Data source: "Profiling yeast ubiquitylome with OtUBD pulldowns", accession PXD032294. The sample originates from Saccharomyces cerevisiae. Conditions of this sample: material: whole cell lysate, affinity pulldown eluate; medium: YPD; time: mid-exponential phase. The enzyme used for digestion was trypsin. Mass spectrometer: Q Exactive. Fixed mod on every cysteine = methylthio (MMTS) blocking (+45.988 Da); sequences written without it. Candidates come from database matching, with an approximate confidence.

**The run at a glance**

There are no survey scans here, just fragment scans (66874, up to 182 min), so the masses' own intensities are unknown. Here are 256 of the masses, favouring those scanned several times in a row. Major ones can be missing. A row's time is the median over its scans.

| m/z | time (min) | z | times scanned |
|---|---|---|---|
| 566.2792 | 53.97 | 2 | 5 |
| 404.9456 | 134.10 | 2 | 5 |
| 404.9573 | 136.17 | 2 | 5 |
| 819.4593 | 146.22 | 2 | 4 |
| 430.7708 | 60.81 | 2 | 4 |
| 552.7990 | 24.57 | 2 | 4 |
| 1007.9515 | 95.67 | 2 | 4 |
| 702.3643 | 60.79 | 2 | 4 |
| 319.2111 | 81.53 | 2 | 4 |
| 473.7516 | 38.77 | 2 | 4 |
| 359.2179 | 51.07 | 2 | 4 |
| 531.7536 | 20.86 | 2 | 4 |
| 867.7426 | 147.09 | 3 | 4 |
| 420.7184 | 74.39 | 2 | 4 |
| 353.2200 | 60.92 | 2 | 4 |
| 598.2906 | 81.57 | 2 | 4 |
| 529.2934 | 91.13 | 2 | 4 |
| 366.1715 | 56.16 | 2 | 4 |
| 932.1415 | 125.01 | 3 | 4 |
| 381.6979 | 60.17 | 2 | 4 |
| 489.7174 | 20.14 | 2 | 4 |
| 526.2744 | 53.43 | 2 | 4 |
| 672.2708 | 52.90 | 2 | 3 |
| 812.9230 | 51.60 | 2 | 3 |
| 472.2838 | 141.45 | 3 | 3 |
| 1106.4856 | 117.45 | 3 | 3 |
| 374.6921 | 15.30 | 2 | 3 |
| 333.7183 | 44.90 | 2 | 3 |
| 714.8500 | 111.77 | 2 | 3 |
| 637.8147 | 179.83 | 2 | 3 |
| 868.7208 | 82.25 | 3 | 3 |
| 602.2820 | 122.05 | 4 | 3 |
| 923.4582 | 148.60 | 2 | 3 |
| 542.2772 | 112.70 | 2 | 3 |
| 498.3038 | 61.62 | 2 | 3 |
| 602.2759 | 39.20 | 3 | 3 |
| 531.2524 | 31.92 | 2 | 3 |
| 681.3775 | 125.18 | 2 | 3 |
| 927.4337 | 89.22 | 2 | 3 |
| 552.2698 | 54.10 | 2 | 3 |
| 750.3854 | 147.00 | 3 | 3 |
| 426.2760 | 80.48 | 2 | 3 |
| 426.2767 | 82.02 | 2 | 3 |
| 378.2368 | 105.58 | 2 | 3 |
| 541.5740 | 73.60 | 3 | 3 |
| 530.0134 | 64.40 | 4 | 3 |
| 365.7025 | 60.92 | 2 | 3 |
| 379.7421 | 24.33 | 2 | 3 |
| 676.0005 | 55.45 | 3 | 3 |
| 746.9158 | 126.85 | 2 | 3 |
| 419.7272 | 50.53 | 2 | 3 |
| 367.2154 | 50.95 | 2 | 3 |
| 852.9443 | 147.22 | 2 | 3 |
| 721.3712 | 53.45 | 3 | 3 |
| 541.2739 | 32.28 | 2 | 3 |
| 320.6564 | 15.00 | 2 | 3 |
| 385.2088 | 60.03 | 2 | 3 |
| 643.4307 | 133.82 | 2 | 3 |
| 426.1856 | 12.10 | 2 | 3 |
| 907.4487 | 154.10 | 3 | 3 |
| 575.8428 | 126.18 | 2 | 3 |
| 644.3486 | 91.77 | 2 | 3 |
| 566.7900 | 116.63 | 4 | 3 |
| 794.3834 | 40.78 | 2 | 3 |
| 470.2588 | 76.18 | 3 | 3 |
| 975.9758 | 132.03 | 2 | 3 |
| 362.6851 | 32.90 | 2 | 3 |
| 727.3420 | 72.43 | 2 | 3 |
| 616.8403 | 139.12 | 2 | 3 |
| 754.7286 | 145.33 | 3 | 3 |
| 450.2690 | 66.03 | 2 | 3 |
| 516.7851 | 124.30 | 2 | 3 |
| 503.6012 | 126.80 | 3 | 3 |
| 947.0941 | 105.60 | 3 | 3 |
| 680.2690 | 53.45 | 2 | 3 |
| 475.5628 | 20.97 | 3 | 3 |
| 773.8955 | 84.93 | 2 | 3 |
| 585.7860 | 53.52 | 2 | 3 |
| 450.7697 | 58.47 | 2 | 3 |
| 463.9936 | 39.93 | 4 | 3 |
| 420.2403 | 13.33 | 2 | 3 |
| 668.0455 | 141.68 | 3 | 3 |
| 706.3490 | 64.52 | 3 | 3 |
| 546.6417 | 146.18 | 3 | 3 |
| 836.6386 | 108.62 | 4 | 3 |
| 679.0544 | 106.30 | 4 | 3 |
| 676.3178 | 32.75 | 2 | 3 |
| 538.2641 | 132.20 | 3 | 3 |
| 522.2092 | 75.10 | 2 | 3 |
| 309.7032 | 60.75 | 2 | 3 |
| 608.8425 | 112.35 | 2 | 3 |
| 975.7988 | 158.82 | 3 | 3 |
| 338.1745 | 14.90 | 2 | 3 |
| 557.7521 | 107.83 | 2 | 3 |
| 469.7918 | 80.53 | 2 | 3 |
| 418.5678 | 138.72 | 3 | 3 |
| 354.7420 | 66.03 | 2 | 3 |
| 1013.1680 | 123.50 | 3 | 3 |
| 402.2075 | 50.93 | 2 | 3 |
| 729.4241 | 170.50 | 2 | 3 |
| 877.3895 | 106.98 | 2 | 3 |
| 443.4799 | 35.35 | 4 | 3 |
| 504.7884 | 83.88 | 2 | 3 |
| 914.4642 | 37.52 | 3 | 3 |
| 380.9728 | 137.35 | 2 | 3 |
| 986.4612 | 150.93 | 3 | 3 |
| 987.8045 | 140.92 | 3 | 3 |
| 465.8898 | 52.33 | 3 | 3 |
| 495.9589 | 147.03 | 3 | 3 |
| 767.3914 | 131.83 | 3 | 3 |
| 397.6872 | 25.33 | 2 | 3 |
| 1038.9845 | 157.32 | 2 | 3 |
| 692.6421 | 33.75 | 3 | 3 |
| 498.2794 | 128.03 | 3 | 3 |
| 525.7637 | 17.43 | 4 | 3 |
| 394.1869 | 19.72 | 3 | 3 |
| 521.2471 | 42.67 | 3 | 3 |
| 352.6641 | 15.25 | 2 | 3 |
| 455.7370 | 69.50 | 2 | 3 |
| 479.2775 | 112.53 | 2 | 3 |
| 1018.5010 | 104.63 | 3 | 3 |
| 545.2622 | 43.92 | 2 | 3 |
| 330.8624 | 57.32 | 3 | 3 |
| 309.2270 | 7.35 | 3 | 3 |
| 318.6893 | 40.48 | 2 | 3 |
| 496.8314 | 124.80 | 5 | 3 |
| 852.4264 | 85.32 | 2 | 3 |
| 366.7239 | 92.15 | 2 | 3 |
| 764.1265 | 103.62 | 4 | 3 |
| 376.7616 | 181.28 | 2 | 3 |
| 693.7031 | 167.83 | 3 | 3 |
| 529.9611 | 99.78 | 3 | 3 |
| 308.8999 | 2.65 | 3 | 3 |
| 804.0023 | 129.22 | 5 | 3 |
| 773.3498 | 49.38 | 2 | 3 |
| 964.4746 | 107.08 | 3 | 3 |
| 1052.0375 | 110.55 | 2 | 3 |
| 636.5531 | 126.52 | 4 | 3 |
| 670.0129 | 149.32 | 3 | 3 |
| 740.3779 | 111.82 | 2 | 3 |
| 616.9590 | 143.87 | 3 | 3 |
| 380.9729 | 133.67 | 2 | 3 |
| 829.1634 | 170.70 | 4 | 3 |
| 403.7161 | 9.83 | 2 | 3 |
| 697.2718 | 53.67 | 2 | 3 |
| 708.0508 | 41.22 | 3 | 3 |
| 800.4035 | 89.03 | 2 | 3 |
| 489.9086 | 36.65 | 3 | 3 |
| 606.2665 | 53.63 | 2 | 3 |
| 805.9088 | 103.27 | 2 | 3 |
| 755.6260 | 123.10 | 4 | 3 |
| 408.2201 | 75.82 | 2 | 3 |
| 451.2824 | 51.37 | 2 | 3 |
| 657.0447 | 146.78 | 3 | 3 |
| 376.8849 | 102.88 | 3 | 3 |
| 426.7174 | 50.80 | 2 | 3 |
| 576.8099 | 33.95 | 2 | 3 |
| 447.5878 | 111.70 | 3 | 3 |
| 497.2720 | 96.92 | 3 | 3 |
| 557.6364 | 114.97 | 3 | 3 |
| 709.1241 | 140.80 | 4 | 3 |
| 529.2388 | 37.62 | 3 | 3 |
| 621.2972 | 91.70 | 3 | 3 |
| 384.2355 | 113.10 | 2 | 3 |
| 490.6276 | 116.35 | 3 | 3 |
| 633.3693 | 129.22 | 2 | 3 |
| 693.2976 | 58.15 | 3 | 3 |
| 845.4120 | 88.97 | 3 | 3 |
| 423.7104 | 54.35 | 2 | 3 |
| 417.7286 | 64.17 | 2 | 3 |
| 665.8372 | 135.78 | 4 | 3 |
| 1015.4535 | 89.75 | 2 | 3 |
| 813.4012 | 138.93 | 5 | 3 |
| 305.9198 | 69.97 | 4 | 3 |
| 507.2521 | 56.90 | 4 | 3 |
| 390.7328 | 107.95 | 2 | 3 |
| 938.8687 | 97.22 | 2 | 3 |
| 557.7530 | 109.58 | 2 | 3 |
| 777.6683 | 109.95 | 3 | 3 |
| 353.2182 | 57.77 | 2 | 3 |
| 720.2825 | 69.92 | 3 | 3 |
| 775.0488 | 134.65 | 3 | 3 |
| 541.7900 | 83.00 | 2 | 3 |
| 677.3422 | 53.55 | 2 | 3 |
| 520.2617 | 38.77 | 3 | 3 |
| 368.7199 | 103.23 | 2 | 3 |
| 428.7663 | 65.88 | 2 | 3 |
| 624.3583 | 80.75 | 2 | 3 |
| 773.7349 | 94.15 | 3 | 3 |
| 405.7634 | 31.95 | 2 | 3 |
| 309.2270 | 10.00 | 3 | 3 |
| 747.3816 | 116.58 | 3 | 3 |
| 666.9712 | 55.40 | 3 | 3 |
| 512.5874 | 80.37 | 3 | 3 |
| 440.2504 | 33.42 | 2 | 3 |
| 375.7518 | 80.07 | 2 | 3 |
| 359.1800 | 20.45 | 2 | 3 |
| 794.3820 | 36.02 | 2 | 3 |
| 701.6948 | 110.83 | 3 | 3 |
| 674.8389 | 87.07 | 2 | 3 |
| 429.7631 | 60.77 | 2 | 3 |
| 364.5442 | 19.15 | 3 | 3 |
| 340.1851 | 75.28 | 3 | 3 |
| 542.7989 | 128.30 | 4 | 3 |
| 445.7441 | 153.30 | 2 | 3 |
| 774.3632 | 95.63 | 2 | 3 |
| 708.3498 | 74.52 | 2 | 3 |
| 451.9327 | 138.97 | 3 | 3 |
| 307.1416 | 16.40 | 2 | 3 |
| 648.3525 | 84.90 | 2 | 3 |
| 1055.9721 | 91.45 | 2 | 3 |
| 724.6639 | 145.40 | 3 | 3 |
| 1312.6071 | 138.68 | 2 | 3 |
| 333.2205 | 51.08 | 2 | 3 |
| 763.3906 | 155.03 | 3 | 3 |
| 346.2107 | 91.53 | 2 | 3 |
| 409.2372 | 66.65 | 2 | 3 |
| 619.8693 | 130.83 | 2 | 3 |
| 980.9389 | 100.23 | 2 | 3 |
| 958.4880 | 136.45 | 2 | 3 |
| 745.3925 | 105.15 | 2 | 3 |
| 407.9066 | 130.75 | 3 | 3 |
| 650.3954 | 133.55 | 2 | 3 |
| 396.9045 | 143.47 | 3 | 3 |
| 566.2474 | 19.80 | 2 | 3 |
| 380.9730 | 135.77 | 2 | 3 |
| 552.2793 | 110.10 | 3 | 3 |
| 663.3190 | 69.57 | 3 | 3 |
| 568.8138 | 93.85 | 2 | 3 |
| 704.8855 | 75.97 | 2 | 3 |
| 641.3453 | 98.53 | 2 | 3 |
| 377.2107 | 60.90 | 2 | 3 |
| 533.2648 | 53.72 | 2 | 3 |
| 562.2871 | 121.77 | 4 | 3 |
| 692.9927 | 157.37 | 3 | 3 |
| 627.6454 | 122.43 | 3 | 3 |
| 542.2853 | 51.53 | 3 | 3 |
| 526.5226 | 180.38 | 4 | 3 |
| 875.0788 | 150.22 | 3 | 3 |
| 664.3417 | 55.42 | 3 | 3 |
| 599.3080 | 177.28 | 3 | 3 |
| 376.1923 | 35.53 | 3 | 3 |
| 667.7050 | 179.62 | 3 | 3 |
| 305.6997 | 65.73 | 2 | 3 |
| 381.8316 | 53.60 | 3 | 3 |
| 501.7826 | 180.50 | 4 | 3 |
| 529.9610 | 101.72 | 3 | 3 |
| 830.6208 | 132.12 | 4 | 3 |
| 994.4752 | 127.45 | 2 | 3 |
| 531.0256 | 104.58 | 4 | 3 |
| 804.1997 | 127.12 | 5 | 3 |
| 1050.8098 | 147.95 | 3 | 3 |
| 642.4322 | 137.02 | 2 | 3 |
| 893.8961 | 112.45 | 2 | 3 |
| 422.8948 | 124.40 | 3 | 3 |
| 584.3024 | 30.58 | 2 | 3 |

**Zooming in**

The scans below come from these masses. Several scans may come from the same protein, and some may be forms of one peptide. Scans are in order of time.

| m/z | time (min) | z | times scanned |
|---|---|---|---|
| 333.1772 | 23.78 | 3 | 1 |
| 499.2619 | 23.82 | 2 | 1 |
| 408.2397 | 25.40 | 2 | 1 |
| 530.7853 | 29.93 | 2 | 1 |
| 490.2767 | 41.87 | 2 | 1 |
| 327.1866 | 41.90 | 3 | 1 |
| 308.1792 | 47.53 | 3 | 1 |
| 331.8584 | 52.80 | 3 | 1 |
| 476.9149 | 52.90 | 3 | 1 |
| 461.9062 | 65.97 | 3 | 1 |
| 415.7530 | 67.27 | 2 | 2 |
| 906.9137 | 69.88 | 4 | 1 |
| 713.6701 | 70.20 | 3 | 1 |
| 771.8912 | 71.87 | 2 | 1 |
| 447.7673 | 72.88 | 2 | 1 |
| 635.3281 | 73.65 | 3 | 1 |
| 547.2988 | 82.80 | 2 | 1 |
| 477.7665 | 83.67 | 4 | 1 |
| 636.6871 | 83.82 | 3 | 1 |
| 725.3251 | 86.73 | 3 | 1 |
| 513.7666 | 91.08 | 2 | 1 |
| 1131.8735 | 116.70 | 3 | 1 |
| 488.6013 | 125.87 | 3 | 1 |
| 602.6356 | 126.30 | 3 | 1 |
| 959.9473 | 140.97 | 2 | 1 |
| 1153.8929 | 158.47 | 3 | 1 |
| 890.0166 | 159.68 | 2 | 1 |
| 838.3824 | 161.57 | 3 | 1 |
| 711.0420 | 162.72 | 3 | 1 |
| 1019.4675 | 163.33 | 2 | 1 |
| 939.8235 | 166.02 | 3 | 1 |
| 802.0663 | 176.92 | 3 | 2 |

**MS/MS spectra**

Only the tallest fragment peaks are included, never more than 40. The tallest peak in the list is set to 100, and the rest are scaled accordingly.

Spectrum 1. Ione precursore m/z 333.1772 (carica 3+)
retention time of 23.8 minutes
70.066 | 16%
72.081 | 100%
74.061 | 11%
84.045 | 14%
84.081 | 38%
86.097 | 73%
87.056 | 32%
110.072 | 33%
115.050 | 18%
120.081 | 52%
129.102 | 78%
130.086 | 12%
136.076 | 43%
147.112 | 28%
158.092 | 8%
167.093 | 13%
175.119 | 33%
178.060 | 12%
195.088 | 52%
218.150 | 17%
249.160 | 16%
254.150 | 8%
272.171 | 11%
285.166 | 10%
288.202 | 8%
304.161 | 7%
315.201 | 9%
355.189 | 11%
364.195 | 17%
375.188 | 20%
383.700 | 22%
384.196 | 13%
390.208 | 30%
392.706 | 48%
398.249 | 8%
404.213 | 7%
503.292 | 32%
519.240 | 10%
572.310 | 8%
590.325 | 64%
Top candidate: GGVGHSNTLR
Confidence: very strong
Identified fragments: 72.081 imm V; 74.061 imm T; 86.097 imm L/I; 87.056 a2; 110.072 imm H; 115.050 b2; 158.092 y1-NH3; 167.093 int. GH-CO; 175.119 y1; 195.088 int. GH; 288.202 y2; 355.189 y6-H2O^2+; 364.195 y6^2+; 383.700 y7-H2O^2+; 384.196 y7-NH3^2+; 392.706 y7^2+; 503.292 y4; 572.310 y5-H2O; 590.325 y5

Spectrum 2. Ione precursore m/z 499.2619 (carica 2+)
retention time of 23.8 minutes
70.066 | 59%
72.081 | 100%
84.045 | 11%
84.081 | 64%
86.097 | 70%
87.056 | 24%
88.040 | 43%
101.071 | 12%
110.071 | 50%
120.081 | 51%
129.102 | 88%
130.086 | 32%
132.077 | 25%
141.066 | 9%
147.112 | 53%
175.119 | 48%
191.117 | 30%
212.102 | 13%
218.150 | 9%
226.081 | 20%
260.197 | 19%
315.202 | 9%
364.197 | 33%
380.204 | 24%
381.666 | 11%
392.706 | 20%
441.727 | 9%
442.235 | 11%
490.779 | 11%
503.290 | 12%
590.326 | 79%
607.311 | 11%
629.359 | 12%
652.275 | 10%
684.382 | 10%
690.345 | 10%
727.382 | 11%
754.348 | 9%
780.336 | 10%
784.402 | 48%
The same neutral mass as scan 1, at another charge and at about the same time. Recurring here: scan 1's y1, y4, y5, y6^2+ and y7^2+.
Top candidate: GGVGHSNTLR
Confidence: very strong
Identified fragments: 72.081 imm V; 86.097 imm L/I; 87.056 a2; 110.071 imm H; 175.119 y1; 364.197 y6^2+; 392.706 y7^2+; 442.235 y8^2+; 503.290 y4; 590.326 y5; 727.382 y6; 784.402 y7

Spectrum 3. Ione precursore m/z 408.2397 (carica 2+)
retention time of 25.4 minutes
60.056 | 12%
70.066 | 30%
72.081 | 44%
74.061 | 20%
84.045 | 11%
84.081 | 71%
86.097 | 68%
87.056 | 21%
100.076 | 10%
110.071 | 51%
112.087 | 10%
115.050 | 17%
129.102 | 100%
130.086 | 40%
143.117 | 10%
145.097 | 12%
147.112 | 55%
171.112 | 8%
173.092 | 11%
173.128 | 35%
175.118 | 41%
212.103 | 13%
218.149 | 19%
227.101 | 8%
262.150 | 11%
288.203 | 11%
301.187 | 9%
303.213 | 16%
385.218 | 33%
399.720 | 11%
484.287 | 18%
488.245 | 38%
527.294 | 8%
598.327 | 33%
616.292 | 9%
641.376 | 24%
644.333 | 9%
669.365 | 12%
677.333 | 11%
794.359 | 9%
Top candidate: RIDVNAK
Confidence: very strong
Identified fragments: 72.081 imm V; 84.081 imm K-NH3; 86.097 imm L/I; 87.056 imm N; 112.087 imm R-NH3; 129.102 y1-H2O; 130.086 y1-NH3; 147.112 y1; 218.149 y2; 385.218 b3; 484.287 b4; 598.327 b5; 669.365 b6

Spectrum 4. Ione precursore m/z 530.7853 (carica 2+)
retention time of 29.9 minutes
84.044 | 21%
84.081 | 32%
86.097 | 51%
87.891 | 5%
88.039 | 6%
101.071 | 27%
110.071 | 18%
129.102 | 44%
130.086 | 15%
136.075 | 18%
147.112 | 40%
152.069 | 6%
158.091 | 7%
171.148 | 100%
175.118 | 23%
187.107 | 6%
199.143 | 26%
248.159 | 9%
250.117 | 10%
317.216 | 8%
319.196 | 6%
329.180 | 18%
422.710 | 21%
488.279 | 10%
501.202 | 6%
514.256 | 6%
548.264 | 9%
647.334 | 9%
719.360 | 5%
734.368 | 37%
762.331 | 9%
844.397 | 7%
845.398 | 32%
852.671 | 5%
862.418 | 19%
Top candidate: VVQSVNDATK
Confidence: very strong
Identified fragments: 84.044 imm Q-NH3; 84.081 imm K-NH3; 88.039 imm D; 101.071 imm Q; 129.102 y1-H2O; 130.086 y1-NH3; 147.112 y1; 171.148 a2; 187.107 int. SV; 199.143 b2; 248.159 y2; 319.196 y3; 422.710 y8-H2O^2+; 548.264 y5; 647.334 y6; 734.368 y7; 845.398 y8-NH3; 862.418 y8

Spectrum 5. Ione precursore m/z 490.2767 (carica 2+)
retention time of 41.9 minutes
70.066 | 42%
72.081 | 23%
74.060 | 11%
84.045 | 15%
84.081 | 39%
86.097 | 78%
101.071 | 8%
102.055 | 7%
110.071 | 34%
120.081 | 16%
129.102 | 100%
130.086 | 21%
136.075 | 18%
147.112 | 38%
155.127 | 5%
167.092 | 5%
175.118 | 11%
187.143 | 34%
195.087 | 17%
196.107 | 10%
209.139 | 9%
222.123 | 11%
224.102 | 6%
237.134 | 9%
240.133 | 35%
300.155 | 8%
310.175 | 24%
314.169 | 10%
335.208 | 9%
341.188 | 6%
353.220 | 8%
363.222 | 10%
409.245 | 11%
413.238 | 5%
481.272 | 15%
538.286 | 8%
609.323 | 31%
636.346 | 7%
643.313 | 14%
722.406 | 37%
Top candidate: EKLAEVYK
Confidence: very strong
Identified fragments: 72.081 imm V; 84.045 imm E-H2O; 84.081 imm K-NH3; 86.097 imm L/I; 102.055 a1; 129.102 y1-H2O; 130.086 y1-NH3; 136.075 imm Y; 147.112 y1; 240.133 b2-H2O; 300.155 int. AEV; 310.175 y2; 314.169 int. LAE; 353.220 b3-H2O; 409.245 y3; 413.238 int. LAEV; 481.272 parent-H2O^2+; 538.286 y4; 609.323 y5; 722.406 y6

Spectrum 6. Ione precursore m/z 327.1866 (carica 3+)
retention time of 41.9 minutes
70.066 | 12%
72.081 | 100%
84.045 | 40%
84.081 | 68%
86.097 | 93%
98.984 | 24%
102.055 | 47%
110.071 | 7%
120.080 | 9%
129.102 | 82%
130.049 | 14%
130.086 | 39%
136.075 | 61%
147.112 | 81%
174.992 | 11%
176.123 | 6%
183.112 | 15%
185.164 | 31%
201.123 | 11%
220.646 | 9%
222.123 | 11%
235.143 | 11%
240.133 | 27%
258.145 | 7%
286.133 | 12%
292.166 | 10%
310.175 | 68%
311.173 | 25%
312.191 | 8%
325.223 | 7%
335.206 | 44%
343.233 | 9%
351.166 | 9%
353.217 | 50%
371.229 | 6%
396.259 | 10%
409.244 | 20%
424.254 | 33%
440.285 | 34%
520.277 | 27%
The same neutral mass as scan 5, in a different charge state and at about the same time. Shared peaks include scan 5's y1, y2 and y3.
Top candidate: EKLAEVYK
Confidence: very strong
Identified fragments: 72.081 imm V; 84.045 imm E-H2O; 84.081 imm K-NH3; 86.097 imm L/I; 102.055 a1; 129.102 y1-H2O; 130.086 y1-NH3; 136.075 imm Y; 147.112 y1; 240.133 b2-H2O; 258.145 b2; 292.166 y2-H2O; 310.175 y2; 343.233 a3; 353.217 b3-H2O; 371.229 b3; 409.244 y3; 424.254 b4-H2O; 520.277 y4-H2O

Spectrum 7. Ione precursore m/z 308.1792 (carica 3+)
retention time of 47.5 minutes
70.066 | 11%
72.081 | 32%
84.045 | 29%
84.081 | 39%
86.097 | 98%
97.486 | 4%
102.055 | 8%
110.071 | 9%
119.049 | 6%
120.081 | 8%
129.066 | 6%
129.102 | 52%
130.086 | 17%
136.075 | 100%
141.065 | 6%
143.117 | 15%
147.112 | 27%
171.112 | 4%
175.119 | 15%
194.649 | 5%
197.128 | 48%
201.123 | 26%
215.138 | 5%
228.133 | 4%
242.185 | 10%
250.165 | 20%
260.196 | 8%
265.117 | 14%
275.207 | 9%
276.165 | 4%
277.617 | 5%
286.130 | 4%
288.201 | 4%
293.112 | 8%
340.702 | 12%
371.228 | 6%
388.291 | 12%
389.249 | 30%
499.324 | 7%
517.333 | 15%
Top candidate: ELYELKK
Confidence: very strong
Identified fragments: 84.045 imm E-H2O; 84.081 imm K-NH3; 86.097 imm L/I; 102.055 a1; 129.102 y1-H2O; 130.086 y1-NH3; 136.075 imm Y; 147.112 y1; 194.649 y3^2+; 215.138 a2; 242.185 int. LK; 250.165 y4-H2O^2+; 265.117 int. YE-CO; 275.207 y2; 293.112 int. YE; 340.702 y5^2+; 371.228 int. ELK; 388.291 y3; 499.324 y4-H2O; 517.333 y4

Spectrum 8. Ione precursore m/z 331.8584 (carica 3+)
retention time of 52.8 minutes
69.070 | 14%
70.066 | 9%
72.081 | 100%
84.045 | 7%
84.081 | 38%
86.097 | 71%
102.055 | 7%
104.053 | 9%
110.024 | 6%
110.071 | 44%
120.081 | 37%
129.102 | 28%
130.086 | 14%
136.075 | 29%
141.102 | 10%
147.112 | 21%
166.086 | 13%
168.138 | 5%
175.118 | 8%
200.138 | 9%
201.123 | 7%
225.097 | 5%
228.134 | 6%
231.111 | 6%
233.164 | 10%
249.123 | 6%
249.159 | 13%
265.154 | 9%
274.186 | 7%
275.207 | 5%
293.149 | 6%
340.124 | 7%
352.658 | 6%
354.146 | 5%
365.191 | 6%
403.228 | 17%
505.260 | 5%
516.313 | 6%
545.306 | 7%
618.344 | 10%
Top candidate: VYILDDKK
Confidence: very strong
Identified fragments: 72.081 imm V; 84.081 imm K-NH3; 86.097 imm L/I; 129.102 y1-H2O; 130.086 y1-NH3; 136.075 imm Y; 147.112 y1; 275.207 y2; 505.260 y4; 618.344 y5

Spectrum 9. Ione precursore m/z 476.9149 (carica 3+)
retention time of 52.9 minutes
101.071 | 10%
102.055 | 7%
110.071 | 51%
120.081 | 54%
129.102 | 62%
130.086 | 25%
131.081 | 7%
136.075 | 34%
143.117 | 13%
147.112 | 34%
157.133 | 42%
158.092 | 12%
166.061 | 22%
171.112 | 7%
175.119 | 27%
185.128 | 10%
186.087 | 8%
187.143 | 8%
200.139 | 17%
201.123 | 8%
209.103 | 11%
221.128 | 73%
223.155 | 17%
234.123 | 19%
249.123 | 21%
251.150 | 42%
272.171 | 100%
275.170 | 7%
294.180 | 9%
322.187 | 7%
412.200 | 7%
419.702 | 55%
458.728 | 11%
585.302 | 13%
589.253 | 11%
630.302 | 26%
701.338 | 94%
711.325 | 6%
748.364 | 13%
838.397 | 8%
Top candidate: KKEHSAYGSFFK
Confidence: very strong
Identified fragments: 102.055 imm E; 110.071 imm H; 120.081 imm F; 129.102 b2^2+; 130.086 y1-NH3; 136.075 imm Y; 147.112 y1; 221.128 y3^2+; 294.180 y2; 585.302 y5; 748.364 y6

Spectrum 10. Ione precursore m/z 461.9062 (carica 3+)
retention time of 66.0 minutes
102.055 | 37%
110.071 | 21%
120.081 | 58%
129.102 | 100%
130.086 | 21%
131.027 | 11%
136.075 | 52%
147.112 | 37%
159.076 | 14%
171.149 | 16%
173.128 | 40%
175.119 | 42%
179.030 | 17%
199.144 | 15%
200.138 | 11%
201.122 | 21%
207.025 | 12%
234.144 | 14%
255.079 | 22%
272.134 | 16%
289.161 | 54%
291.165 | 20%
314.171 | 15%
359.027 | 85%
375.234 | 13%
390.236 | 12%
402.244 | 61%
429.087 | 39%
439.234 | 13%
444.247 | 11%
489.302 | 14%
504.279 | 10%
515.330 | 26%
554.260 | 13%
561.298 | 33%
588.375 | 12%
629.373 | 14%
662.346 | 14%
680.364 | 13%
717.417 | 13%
Top candidate: KFYDNSNLINR
Confidence: very strong
Identified fragments: 120.081 imm F; 136.075 imm Y; 175.119 y1; 272.134 y2-NH3; 289.161 y2; 402.244 y3; 439.234 b3; 515.330 y4; 554.260 b4; 629.373 y5
Likely also present: GCEVVVSGK, charge 2, m/z 462.22; its peaks: 147.112 y1; 207.025 b2; 291.165 y3; 390.236 y4; 489.302 y5; 717.417 y7

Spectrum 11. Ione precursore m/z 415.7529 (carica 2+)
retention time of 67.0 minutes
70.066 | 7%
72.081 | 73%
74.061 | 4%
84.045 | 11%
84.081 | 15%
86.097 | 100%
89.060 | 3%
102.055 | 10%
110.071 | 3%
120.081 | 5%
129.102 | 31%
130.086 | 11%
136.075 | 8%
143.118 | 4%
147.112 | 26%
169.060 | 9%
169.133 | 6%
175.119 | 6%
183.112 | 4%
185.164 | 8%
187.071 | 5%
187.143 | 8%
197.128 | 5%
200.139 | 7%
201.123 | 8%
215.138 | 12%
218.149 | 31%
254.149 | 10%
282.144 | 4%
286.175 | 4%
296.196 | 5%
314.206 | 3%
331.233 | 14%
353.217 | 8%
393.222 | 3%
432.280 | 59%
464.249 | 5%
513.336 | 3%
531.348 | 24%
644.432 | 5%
Top candidate: EGLVTLAK
Confidence: very strong
Identified fragments: 72.081 imm V; 74.061 imm T; 84.045 imm E-H2O; 84.081 imm K-NH3; 86.097 imm L/I; 102.055 a1; 129.102 y1-H2O; 130.086 y1-NH3; 147.112 y1; 169.060 b2-H2O; 187.071 b2; 187.143 int. TL-CO; 197.128 int. TL-H2O; 200.139 y2-H2O; 201.123 y2-NH3; 215.138 int. TL; 218.149 y2; 282.144 b3-H2O; 286.175 int. TLA; 314.206 y3-NH3; 331.233 y3; 432.280 y4; 513.336 y5-H2O; 531.348 y5; 644.432 y6

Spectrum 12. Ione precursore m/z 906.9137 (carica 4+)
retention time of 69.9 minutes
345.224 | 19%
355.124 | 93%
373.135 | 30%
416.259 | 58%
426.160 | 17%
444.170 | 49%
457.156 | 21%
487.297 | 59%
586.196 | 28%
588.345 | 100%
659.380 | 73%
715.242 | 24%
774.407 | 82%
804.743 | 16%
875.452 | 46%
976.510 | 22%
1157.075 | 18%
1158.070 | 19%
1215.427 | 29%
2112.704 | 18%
Top candidate: EDQAPDEDEEGPPPAM(ox)PARPTATTETTDATAAAVR
Confidence: strong
Identified fragments: 345.224 y3; 355.124 b3-H2O; 373.135 b3; 416.259 y4; 426.160 b4-H2O; 444.170 b4; 457.156 int. PDED; 487.297 y5; 586.196 int. PDEDE; 588.345 y6; 659.380 y7; 715.242 int. PDEDEE; 774.407 y8; 875.452 y9; 976.510 y10; 1157.075 y23^2+; 1215.427 b11

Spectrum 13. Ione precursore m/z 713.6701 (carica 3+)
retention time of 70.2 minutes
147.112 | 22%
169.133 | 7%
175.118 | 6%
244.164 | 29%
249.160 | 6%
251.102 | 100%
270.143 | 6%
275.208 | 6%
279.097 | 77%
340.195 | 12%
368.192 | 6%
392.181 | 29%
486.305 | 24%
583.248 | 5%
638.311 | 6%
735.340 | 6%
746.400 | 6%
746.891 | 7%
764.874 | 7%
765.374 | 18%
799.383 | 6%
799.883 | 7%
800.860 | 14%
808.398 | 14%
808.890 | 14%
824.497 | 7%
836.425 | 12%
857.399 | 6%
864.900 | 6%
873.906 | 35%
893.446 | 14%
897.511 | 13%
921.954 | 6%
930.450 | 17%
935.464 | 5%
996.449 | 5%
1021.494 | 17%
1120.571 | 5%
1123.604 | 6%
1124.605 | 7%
Top candidate: unidentified

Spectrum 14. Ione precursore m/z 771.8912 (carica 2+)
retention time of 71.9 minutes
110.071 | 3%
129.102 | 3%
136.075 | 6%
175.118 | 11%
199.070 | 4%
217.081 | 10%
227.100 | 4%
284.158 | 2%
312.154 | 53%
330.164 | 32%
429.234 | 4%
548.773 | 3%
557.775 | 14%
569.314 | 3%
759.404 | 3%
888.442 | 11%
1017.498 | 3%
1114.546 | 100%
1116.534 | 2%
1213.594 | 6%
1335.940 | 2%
Top candidate: DTIVPEEQTNQLR
Confidence: very strong
Identified fragments: 175.118 y1; 199.070 b2-H2O; 217.081 b2; 227.100 int. PE; 312.154 b3-H2O; 330.164 b3; 429.234 b4; 548.773 y9-H2O^2+; 557.775 y9^2+; 759.404 y6; 888.442 y7; 1017.498 y8; 1114.546 y9; 1213.594 y10

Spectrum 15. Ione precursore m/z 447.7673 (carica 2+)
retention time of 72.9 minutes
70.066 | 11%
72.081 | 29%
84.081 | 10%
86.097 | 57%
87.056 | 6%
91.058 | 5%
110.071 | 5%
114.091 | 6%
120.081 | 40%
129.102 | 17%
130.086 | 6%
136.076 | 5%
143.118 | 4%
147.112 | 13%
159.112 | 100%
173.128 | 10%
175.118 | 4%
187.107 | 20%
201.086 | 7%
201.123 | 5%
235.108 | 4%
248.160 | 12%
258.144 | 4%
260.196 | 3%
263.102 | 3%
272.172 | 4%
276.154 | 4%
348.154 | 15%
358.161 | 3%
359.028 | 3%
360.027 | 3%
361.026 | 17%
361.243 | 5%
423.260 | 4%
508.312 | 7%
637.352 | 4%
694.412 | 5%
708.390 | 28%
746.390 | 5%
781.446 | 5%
Top candidate: LSSAIYLK
Confidence: very strong
Identified fragments: 84.081 imm K-NH3; 86.097 imm L/I; 129.102 y1-H2O; 130.086 y1-NH3; 136.076 imm Y; 147.112 y1; 173.128 a2; 201.123 b2; 260.196 y2; 423.260 y3; 694.412 y6; 781.446 y7

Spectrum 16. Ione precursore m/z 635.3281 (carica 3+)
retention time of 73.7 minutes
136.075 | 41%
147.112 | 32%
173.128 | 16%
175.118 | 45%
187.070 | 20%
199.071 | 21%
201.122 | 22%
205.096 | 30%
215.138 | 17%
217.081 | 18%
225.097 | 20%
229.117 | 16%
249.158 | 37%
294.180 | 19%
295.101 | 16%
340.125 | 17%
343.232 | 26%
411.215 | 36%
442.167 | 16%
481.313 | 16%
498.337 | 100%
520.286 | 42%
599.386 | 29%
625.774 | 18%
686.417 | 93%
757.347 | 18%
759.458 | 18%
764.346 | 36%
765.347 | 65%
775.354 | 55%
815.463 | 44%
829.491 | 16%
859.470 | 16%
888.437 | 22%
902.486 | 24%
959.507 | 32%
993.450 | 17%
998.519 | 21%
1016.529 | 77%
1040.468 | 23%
Top candidate: AKGSGGTSELGGSESTPLLR
Confidence: strong
Identified fragments: 175.118 y1; 199.071 int. SE-H2O; 217.081 int. SE; 481.313 y4-NH3; 498.337 y4; 599.386 y5; 686.417 y6; 757.347 b9-H2O; 775.354 b9; 815.463 y7; 888.437 b10; 902.486 y8; 959.507 y9; 998.519 y10-H2O; 1016.529 y10

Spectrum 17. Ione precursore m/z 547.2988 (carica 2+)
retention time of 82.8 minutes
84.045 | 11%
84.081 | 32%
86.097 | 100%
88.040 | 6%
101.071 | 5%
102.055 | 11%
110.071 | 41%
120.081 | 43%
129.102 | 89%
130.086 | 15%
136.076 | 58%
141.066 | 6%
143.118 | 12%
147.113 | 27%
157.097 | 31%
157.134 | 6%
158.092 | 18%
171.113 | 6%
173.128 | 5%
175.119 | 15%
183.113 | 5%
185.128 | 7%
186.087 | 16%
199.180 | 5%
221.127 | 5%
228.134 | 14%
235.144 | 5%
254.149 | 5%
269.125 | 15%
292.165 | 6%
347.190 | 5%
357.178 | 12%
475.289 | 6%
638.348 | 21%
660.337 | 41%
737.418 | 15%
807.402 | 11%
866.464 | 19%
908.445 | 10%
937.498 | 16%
Top candidate: (carb)-LAEVYKAEK
Confidence: strong
Identified fragments: 84.045 imm E-H2O; 84.081 imm K-NH3; 86.097 imm L/I; 102.055 imm E; 129.102 a1; 130.086 y1-NH3; 136.076 imm Y; 147.113 y1; 157.097 b1; 228.134 b2; 292.165 int. YK; 347.190 y3; 357.178 b3; 475.289 y4; 638.348 y5; 737.418 y6; 866.464 y7; 937.498 y8

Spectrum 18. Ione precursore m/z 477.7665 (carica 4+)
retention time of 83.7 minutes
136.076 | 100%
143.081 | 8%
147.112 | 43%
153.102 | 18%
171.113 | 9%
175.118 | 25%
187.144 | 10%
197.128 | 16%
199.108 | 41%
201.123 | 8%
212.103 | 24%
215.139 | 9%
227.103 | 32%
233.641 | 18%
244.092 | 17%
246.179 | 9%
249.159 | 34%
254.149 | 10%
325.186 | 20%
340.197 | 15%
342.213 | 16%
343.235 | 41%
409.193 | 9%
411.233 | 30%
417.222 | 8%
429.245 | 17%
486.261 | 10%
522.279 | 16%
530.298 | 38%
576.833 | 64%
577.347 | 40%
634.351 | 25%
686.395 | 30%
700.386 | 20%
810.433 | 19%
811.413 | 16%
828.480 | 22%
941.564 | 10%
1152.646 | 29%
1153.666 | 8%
Top candidate: KAAASTPEPNLKDLEPVK
Confidence: very strong
Identified fragments: 143.081 int. AA; 147.112 y1; 171.113 int. TP-CO; 197.128 int. PV; 199.108 int. TP; 212.103 int. PN; 227.103 int. PE; 246.179 y2; 254.149 b3-NH3; 325.186 b4-NH3; 342.213 b4; 343.235 y3; 411.233 b5-H2O; 429.245 b5; 576.833 y10^2+; 700.386 y6; 810.433 y15-H2O^2+; 828.480 y7; 941.564 y8

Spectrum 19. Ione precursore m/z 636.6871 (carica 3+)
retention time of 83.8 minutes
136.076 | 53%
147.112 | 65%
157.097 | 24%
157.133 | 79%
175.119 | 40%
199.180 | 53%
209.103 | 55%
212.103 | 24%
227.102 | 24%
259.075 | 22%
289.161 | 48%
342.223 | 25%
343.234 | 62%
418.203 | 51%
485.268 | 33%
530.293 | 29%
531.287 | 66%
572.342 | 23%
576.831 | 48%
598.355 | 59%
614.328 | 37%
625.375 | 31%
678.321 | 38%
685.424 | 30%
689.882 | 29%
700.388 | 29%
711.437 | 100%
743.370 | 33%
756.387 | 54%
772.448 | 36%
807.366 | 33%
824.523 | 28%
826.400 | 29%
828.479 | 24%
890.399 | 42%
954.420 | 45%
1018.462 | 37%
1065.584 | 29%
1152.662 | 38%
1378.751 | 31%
The same neutral mass as scan 18, in a different charge state and at about the same time. Recurring here: scan 18's y1, y3, y6, y7 and y10^2+.
Top candidate: KAAASTPEPNLKDLEPVK
Confidence: strong
Identified fragments: 147.112 y1; 343.234 y3; 530.293 b6; 576.831 y10^2+; 689.882 y12^2+; 700.388 y6; 756.387 b8; 828.479 y7; 1152.662 y10; 1378.751 y12

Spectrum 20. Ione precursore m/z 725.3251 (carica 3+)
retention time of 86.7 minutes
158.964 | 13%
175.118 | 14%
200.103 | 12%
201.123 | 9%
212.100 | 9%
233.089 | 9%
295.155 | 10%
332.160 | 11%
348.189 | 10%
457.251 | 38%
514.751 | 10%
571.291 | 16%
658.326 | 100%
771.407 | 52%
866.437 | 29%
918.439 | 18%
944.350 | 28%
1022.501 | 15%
Top candidate: not identified

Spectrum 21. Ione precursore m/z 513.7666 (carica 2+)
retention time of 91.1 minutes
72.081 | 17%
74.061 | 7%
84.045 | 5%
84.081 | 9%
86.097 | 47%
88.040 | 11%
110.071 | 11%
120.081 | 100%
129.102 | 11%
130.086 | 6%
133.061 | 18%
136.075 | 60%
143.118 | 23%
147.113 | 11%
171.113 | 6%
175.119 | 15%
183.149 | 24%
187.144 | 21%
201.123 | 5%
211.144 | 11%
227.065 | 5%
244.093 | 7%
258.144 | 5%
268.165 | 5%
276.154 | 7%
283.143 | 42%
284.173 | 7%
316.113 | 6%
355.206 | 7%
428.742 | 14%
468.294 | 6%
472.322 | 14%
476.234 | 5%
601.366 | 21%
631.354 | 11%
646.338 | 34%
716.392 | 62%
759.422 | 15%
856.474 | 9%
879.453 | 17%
Top candidate: FYDEALIR
Confidence: very strong
Identified fragments: 84.045 imm E-H2O; 86.097 imm L/I; 88.040 imm D; 120.081 imm F; 136.075 imm Y; 175.119 y1; 283.143 a2; 316.113 int. DEA; 472.322 y4; 601.366 y5; 716.392 y6; 879.453 y7

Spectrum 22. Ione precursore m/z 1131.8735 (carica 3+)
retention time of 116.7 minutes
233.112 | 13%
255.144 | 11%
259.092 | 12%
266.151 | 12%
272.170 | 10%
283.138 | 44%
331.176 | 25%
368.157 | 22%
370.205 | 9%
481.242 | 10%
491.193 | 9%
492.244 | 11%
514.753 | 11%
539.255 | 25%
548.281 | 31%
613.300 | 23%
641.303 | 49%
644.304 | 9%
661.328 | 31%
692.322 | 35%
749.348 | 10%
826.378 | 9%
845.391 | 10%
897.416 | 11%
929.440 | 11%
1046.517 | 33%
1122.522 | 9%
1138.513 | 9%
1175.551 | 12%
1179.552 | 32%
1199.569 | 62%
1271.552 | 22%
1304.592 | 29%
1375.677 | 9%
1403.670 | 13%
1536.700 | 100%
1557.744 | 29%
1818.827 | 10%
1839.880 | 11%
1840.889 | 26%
Top candidate: unidentified

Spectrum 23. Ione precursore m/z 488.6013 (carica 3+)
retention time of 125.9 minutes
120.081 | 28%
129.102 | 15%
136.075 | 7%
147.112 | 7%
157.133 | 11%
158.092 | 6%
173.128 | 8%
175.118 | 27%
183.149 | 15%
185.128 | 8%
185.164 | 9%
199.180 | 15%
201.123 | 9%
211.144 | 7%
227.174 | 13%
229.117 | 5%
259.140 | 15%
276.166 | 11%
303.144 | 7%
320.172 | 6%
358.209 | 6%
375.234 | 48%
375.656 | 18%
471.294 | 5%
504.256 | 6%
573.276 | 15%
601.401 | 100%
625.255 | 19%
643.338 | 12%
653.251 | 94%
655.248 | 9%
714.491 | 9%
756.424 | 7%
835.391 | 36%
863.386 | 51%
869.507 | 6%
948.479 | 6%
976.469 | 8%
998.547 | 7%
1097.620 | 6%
Top candidate: YRPSCPIILVTR
Confidence: very strong
Identified fragments: 136.075 imm Y; 158.092 y1-NH3; 173.128 int. VT-CO; 175.118 y1; 183.149 int. PI-CO; 199.180 int. II-CO; 201.123 int. VT; 211.144 int. PI; 227.174 int. II; 259.140 y2-NH3; 276.166 y2; 303.144 b2-NH3; 320.172 b2; 358.209 y3-NH3; 375.234 y3; 375.656 b6^2+; 471.294 y4-NH3; 504.256 b4; 601.401 y5; 625.255 a5; 653.251 b5; 714.491 y6; 835.391 a7; 863.386 b7; 948.479 a8; 976.469 b8

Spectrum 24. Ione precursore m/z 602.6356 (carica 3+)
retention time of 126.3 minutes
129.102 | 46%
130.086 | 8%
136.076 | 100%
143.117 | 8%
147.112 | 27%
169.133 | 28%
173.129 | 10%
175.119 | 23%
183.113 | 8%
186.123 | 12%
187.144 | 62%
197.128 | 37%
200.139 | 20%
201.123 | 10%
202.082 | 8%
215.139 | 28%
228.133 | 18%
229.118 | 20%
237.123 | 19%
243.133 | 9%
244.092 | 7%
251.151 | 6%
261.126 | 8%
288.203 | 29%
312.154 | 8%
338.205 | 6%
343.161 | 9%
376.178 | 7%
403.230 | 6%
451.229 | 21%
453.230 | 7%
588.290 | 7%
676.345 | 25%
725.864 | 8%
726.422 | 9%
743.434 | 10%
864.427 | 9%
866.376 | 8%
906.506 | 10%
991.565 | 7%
Top candidate: not identified

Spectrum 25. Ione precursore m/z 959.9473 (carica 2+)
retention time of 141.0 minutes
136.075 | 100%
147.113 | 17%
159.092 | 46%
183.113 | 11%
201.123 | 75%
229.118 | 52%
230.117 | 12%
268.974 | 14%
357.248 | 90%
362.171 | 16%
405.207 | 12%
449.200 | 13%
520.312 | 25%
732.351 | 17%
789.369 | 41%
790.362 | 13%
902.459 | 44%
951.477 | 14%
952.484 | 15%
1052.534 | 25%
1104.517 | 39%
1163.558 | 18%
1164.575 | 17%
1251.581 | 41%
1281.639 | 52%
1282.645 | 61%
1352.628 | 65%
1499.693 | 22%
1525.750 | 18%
Top candidate: GTNFFTFSDLGPTEETR
Confidence: very strong
Identified fragments: 405.207 y3; 732.351 y6; 789.369 y7; 902.459 y8; 1104.517 y10; 1251.581 y11; 1352.628 y12; 1499.693 y13

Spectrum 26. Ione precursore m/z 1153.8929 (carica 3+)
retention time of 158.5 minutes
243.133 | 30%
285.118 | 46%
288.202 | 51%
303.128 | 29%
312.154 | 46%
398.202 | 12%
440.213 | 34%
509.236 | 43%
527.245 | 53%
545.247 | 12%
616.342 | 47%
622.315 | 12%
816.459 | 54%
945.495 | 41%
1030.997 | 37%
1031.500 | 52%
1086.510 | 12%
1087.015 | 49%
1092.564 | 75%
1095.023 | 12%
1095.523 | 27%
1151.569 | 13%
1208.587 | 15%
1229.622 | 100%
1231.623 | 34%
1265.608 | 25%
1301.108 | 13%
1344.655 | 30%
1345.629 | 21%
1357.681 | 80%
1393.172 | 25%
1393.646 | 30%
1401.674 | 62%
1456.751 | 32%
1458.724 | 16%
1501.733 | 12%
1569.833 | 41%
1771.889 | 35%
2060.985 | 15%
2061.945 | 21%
Top candidate: EISQSINSANNIQSSDSDLVQHFESLAQEIR
Confidence: very strong
Identified fragments: 243.133 b2; 285.118 int. SQS-H2O; 288.202 y2; 303.128 int. SQS; 312.154 b3-H2O; 440.213 b4-H2O; 527.245 b5-H2O; 616.342 y5; 816.459 y7; 945.495 y8; 1030.997 y18^2+; 1031.500 y18^2+ isotope; 1086.510 y19-NH3^2+; 1092.564 y9; 1095.023 y19^2+; 1095.523 y19^2+ isotope; 1151.569 y20^2+; 1208.587 y21^2+; 1229.622 y10; 1265.608 y22^2+; 1344.655 y24^2+; 1357.681 y11; 1401.674 y25^2+; 1456.751 y12; 1501.733 y27^2+; 1569.833 y13; 1771.889 y15; 2060.985 y18

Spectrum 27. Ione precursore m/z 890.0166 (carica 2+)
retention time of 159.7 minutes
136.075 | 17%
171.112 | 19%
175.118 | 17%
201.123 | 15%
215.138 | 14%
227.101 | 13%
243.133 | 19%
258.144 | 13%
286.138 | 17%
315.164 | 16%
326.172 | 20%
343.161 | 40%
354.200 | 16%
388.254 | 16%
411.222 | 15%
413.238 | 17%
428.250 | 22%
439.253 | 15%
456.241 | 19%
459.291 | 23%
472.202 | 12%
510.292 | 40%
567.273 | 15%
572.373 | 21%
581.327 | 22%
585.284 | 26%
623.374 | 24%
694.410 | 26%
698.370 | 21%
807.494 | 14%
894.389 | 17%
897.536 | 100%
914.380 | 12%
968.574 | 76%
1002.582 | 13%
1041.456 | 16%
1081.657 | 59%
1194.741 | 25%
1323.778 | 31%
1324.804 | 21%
Top candidate: GDLGIEILAPEVLAIQK
Confidence: very strong
Identified fragments: 171.112 int. LG; 215.138 int. IE-CO; 227.101 int. PE; 243.133 int. IE; 258.144 a3; 286.138 b3; 315.164 a4; 326.172 int. PEV; 343.161 b4; 388.254 y3; 411.222 int. LAPE; 413.238 int. LGIE; 428.250 a5; 439.253 int. PEVL; 456.241 b5; 459.291 y4; 510.292 int. PEVLA; 567.273 b6-H2O; 572.373 y5; 585.284 b6; 623.374 int. PEVLAI; 698.370 b7; 897.536 y8; 968.574 y9; 1081.657 y10; 1194.741 y11; 1323.778 y12

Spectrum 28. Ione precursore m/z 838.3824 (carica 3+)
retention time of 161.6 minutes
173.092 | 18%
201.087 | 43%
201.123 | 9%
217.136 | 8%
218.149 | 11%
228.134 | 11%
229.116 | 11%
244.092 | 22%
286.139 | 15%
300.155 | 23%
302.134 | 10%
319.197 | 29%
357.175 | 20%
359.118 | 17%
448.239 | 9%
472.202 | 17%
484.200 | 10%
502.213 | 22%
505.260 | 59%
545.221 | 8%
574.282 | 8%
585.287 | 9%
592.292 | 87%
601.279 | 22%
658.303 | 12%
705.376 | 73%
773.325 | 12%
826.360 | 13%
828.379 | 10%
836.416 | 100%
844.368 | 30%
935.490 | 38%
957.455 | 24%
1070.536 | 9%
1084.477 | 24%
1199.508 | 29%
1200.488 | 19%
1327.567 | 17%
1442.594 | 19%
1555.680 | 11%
Top candidate: AEVSDVGNAVLDGADCVM(ox)LSGETAK
Confidence: strong
Identified fragments: 173.092 a2; 201.087 b2; 201.123 y2-NH3; 218.149 y2; 229.116 int. EV; 244.092 int. DGA; 286.139 int. LDG; 300.155 b3; 302.134 int. VSD; 319.197 y3; 357.175 int. LDGA; 359.118 int. DGAD; 448.239 y4; 484.200 b5-H2O; 502.213 b5; 505.260 y5; 574.282 y6-H2O; 592.292 y6; 601.279 b6; 658.303 b7; 705.376 y7; 826.360 b9-NH3

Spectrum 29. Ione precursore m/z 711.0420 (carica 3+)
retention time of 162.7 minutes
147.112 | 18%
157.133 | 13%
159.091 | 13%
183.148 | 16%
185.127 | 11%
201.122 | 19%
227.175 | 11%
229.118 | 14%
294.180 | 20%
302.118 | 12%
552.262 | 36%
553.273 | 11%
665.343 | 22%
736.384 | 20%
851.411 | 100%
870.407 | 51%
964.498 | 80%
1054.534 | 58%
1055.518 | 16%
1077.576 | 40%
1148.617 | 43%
Top candidate: KSPM(ox)GPQGAIAILDALEEFK
Confidence: very strong
Identified fragments: 147.112 y1; 157.133 int. AI-CO; 185.127 int. AI; 201.122 int. LD-CO; 227.175 int. IL; 229.118 int. LD; 294.180 y2; 552.262 y4; 665.343 y5; 736.384 y6; 851.411 y7; 870.407 b9; 964.498 y8; 1054.534 b11; 1077.576 y9; 1148.617 y10

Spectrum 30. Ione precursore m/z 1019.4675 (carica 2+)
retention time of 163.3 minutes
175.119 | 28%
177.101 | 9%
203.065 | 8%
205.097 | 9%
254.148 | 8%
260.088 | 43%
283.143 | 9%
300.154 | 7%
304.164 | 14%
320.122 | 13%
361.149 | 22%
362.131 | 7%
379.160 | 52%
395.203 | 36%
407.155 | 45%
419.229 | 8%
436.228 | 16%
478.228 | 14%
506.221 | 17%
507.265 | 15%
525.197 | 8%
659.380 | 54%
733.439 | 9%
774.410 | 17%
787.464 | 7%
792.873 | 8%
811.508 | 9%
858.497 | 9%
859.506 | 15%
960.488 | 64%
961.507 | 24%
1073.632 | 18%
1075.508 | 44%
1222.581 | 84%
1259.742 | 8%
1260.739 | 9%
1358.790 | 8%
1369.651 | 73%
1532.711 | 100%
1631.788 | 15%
Top candidate: SDGFVYFFDWDNGTLVR
Confidence: very strong
Identified fragments: 175.119 y1; 177.101 int. GF-CO; 203.065 b2; 205.097 int. GF; 260.088 b3; 304.164 int. GFV; 320.122 int. DGF; 379.160 a4; 407.155 b4; 478.228 a5; 506.221 b5; 659.380 y6; 774.410 y7; 960.488 y8; 1075.508 y9; 1222.581 y10; 1369.651 y11; 1532.711 y12; 1631.788 y13

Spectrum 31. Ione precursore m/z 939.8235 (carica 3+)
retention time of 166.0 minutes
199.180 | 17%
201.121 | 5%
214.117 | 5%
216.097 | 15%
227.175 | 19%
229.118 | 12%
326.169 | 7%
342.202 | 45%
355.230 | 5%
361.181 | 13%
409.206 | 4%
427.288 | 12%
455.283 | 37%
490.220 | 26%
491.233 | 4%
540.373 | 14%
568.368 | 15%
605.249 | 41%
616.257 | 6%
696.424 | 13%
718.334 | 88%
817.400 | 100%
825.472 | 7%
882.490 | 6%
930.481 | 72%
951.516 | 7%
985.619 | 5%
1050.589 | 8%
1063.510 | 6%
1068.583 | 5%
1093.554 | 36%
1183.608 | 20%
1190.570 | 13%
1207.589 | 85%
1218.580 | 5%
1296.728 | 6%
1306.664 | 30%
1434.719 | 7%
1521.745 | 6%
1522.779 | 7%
Top candidate: LLDLLQEGSVDLSQVNYLVLDEADR
Confidence: very strong
Identified fragments: 199.180 a2; 201.121 int. LS; 214.117 int. VN; 216.097 int. SQ; 227.175 b2; 229.118 int. LD; 342.202 b3; 355.230 int. LLQ; 361.181 y3; 409.206 y7^2+; 427.288 a4; 455.283 b4; 490.220 y4; 540.373 a5; 568.368 b5; 605.249 y5; 696.424 b6; 718.334 y6; 817.400 y7; 825.472 b7; 882.490 b8; 930.481 y8; 951.516 b9-H2O; 1050.589 b10-H2O; 1068.583 b10; 1093.554 y9; 1183.608 b11; 1190.570 y10-NH3; 1207.589 y10; 1306.664 y11; 1434.719 y12; 1521.745 y13

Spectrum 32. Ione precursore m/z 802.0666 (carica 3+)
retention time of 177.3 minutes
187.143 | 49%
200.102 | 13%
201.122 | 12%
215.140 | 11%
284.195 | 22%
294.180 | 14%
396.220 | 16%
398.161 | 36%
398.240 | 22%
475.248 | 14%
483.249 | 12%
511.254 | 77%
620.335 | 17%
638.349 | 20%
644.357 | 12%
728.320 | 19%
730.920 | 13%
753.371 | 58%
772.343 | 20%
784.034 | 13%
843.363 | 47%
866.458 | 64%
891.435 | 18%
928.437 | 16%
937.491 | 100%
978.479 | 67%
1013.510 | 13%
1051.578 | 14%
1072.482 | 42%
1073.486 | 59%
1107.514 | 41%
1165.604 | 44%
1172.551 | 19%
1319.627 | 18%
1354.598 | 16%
Top candidate: none found

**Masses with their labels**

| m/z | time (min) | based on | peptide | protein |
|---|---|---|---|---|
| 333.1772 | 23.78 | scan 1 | GGVGHSNTLR | PYK2 |
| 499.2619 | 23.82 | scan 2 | GGVGHSNTLR | PYK2 |
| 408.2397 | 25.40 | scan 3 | RIDVNAK | SEC27 |
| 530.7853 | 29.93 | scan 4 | VVQSVNDATK | HSL1 |
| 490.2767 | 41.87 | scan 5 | EKLAEVYK | RPS24A |
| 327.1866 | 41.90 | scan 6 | EKLAEVYK | RPS24A |
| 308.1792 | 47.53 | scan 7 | ELYELKK | SLA1 |
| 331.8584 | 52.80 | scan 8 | VYILDDKK | SLA1 |
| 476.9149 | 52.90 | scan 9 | KKEHSAYGSFFK | DBP3 |
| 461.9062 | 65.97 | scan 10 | KFYDNSNLINR | CCC1 |
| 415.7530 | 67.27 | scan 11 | EGLVTLAK | SEC27 |
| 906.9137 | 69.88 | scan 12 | EDQAPDEDEEGPPPAM(ox)PARPTATTETTDATAAAVR | SLA1 |
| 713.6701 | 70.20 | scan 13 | not assigned | - |
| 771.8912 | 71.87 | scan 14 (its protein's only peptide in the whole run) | DTIVPEEQTNQLR | MCH5 (rests on one peptide) |
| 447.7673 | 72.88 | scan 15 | LSSAIYLK | SXM1 |
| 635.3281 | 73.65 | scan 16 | AKGSGGTSELGGSESTPLLR | CCC1 |
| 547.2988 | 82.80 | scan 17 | (carb)-LAEVYKAEK | RPS24A |
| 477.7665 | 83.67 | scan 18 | KAAASTPEPNLKDLEPVK | SLA1 |
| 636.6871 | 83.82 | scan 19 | KAAASTPEPNLKDLEPVK | SLA1 |
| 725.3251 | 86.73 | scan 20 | not assigned | - |
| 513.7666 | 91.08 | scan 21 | FYDEALIR | CGI121 |
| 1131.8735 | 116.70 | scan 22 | not assigned | - |
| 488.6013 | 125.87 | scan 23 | YRPSCPIILVTR | PYK2 |
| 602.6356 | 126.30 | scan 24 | not assigned | - |
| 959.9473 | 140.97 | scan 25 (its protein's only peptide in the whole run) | GTNFFTFSDLGPTEETR | HMX1 (rests on one peptide) |
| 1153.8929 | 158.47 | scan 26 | EISQSINSANNIQSSDSDLVQHFESLAQEIR | HOC1 |
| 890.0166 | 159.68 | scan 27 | GDLGIEILAPEVLAIQK | PYK2 |
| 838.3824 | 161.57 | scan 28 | AEVSDVGNAVLDGADCVM(ox)LSGETAK | PYK2 |
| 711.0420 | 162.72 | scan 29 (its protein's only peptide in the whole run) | KSPM(ox)GPQGAIAILDALEEFK | THI6 (rests on one peptide) |
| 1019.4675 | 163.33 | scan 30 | SDGFVYFFDWDNGTLVR | SEC27 |
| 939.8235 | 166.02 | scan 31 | LLDLLQEGSVDLSQVNYLVLDEADR | DBP3 |
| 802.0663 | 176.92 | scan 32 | not assigned | - |

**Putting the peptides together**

- Scans 1, 2, 23, 27 and 28: 4 peptides of Pyruvate kinase 2 (PYK2, P52489). These scans cover residues 267-283, 315-339, 416-427 and 489-498 of its 506 residues.
- Scans 3, 11 and 30: 3 peptides of Coatomer subunit beta' (SEC27, P41811). These scans cover residues 449-472 and 724-731 of its 889 residues.
- Scans 5, 6 and 17: 2 peptides of Small ribosomal subunit protein eS24A (RPS24A, P0CX31). These scans cover residues 42-52 of its 135 residues.
- Scans 7, 8, 12, 18 and 19: 4 peptides of Actin cytoskeleton-regulatory complex protein SLA1 (SLA1, P32790). These scans cover residues 182-216, 380-387, 597-603 and 813-830 of its 1244 residues.
- Scans 9 and 31: 2 peptides of ATP-dependent RNA helicase DBP3 (DBP3, P20447). These scans cover residues 242-266 and 498-509 of its 523 residues.
- Scans 10 and 16: 2 peptides of Protein CCC1 (CCC1, P47818). These scans cover residues 17-36 and 171-181 of its 322 residues.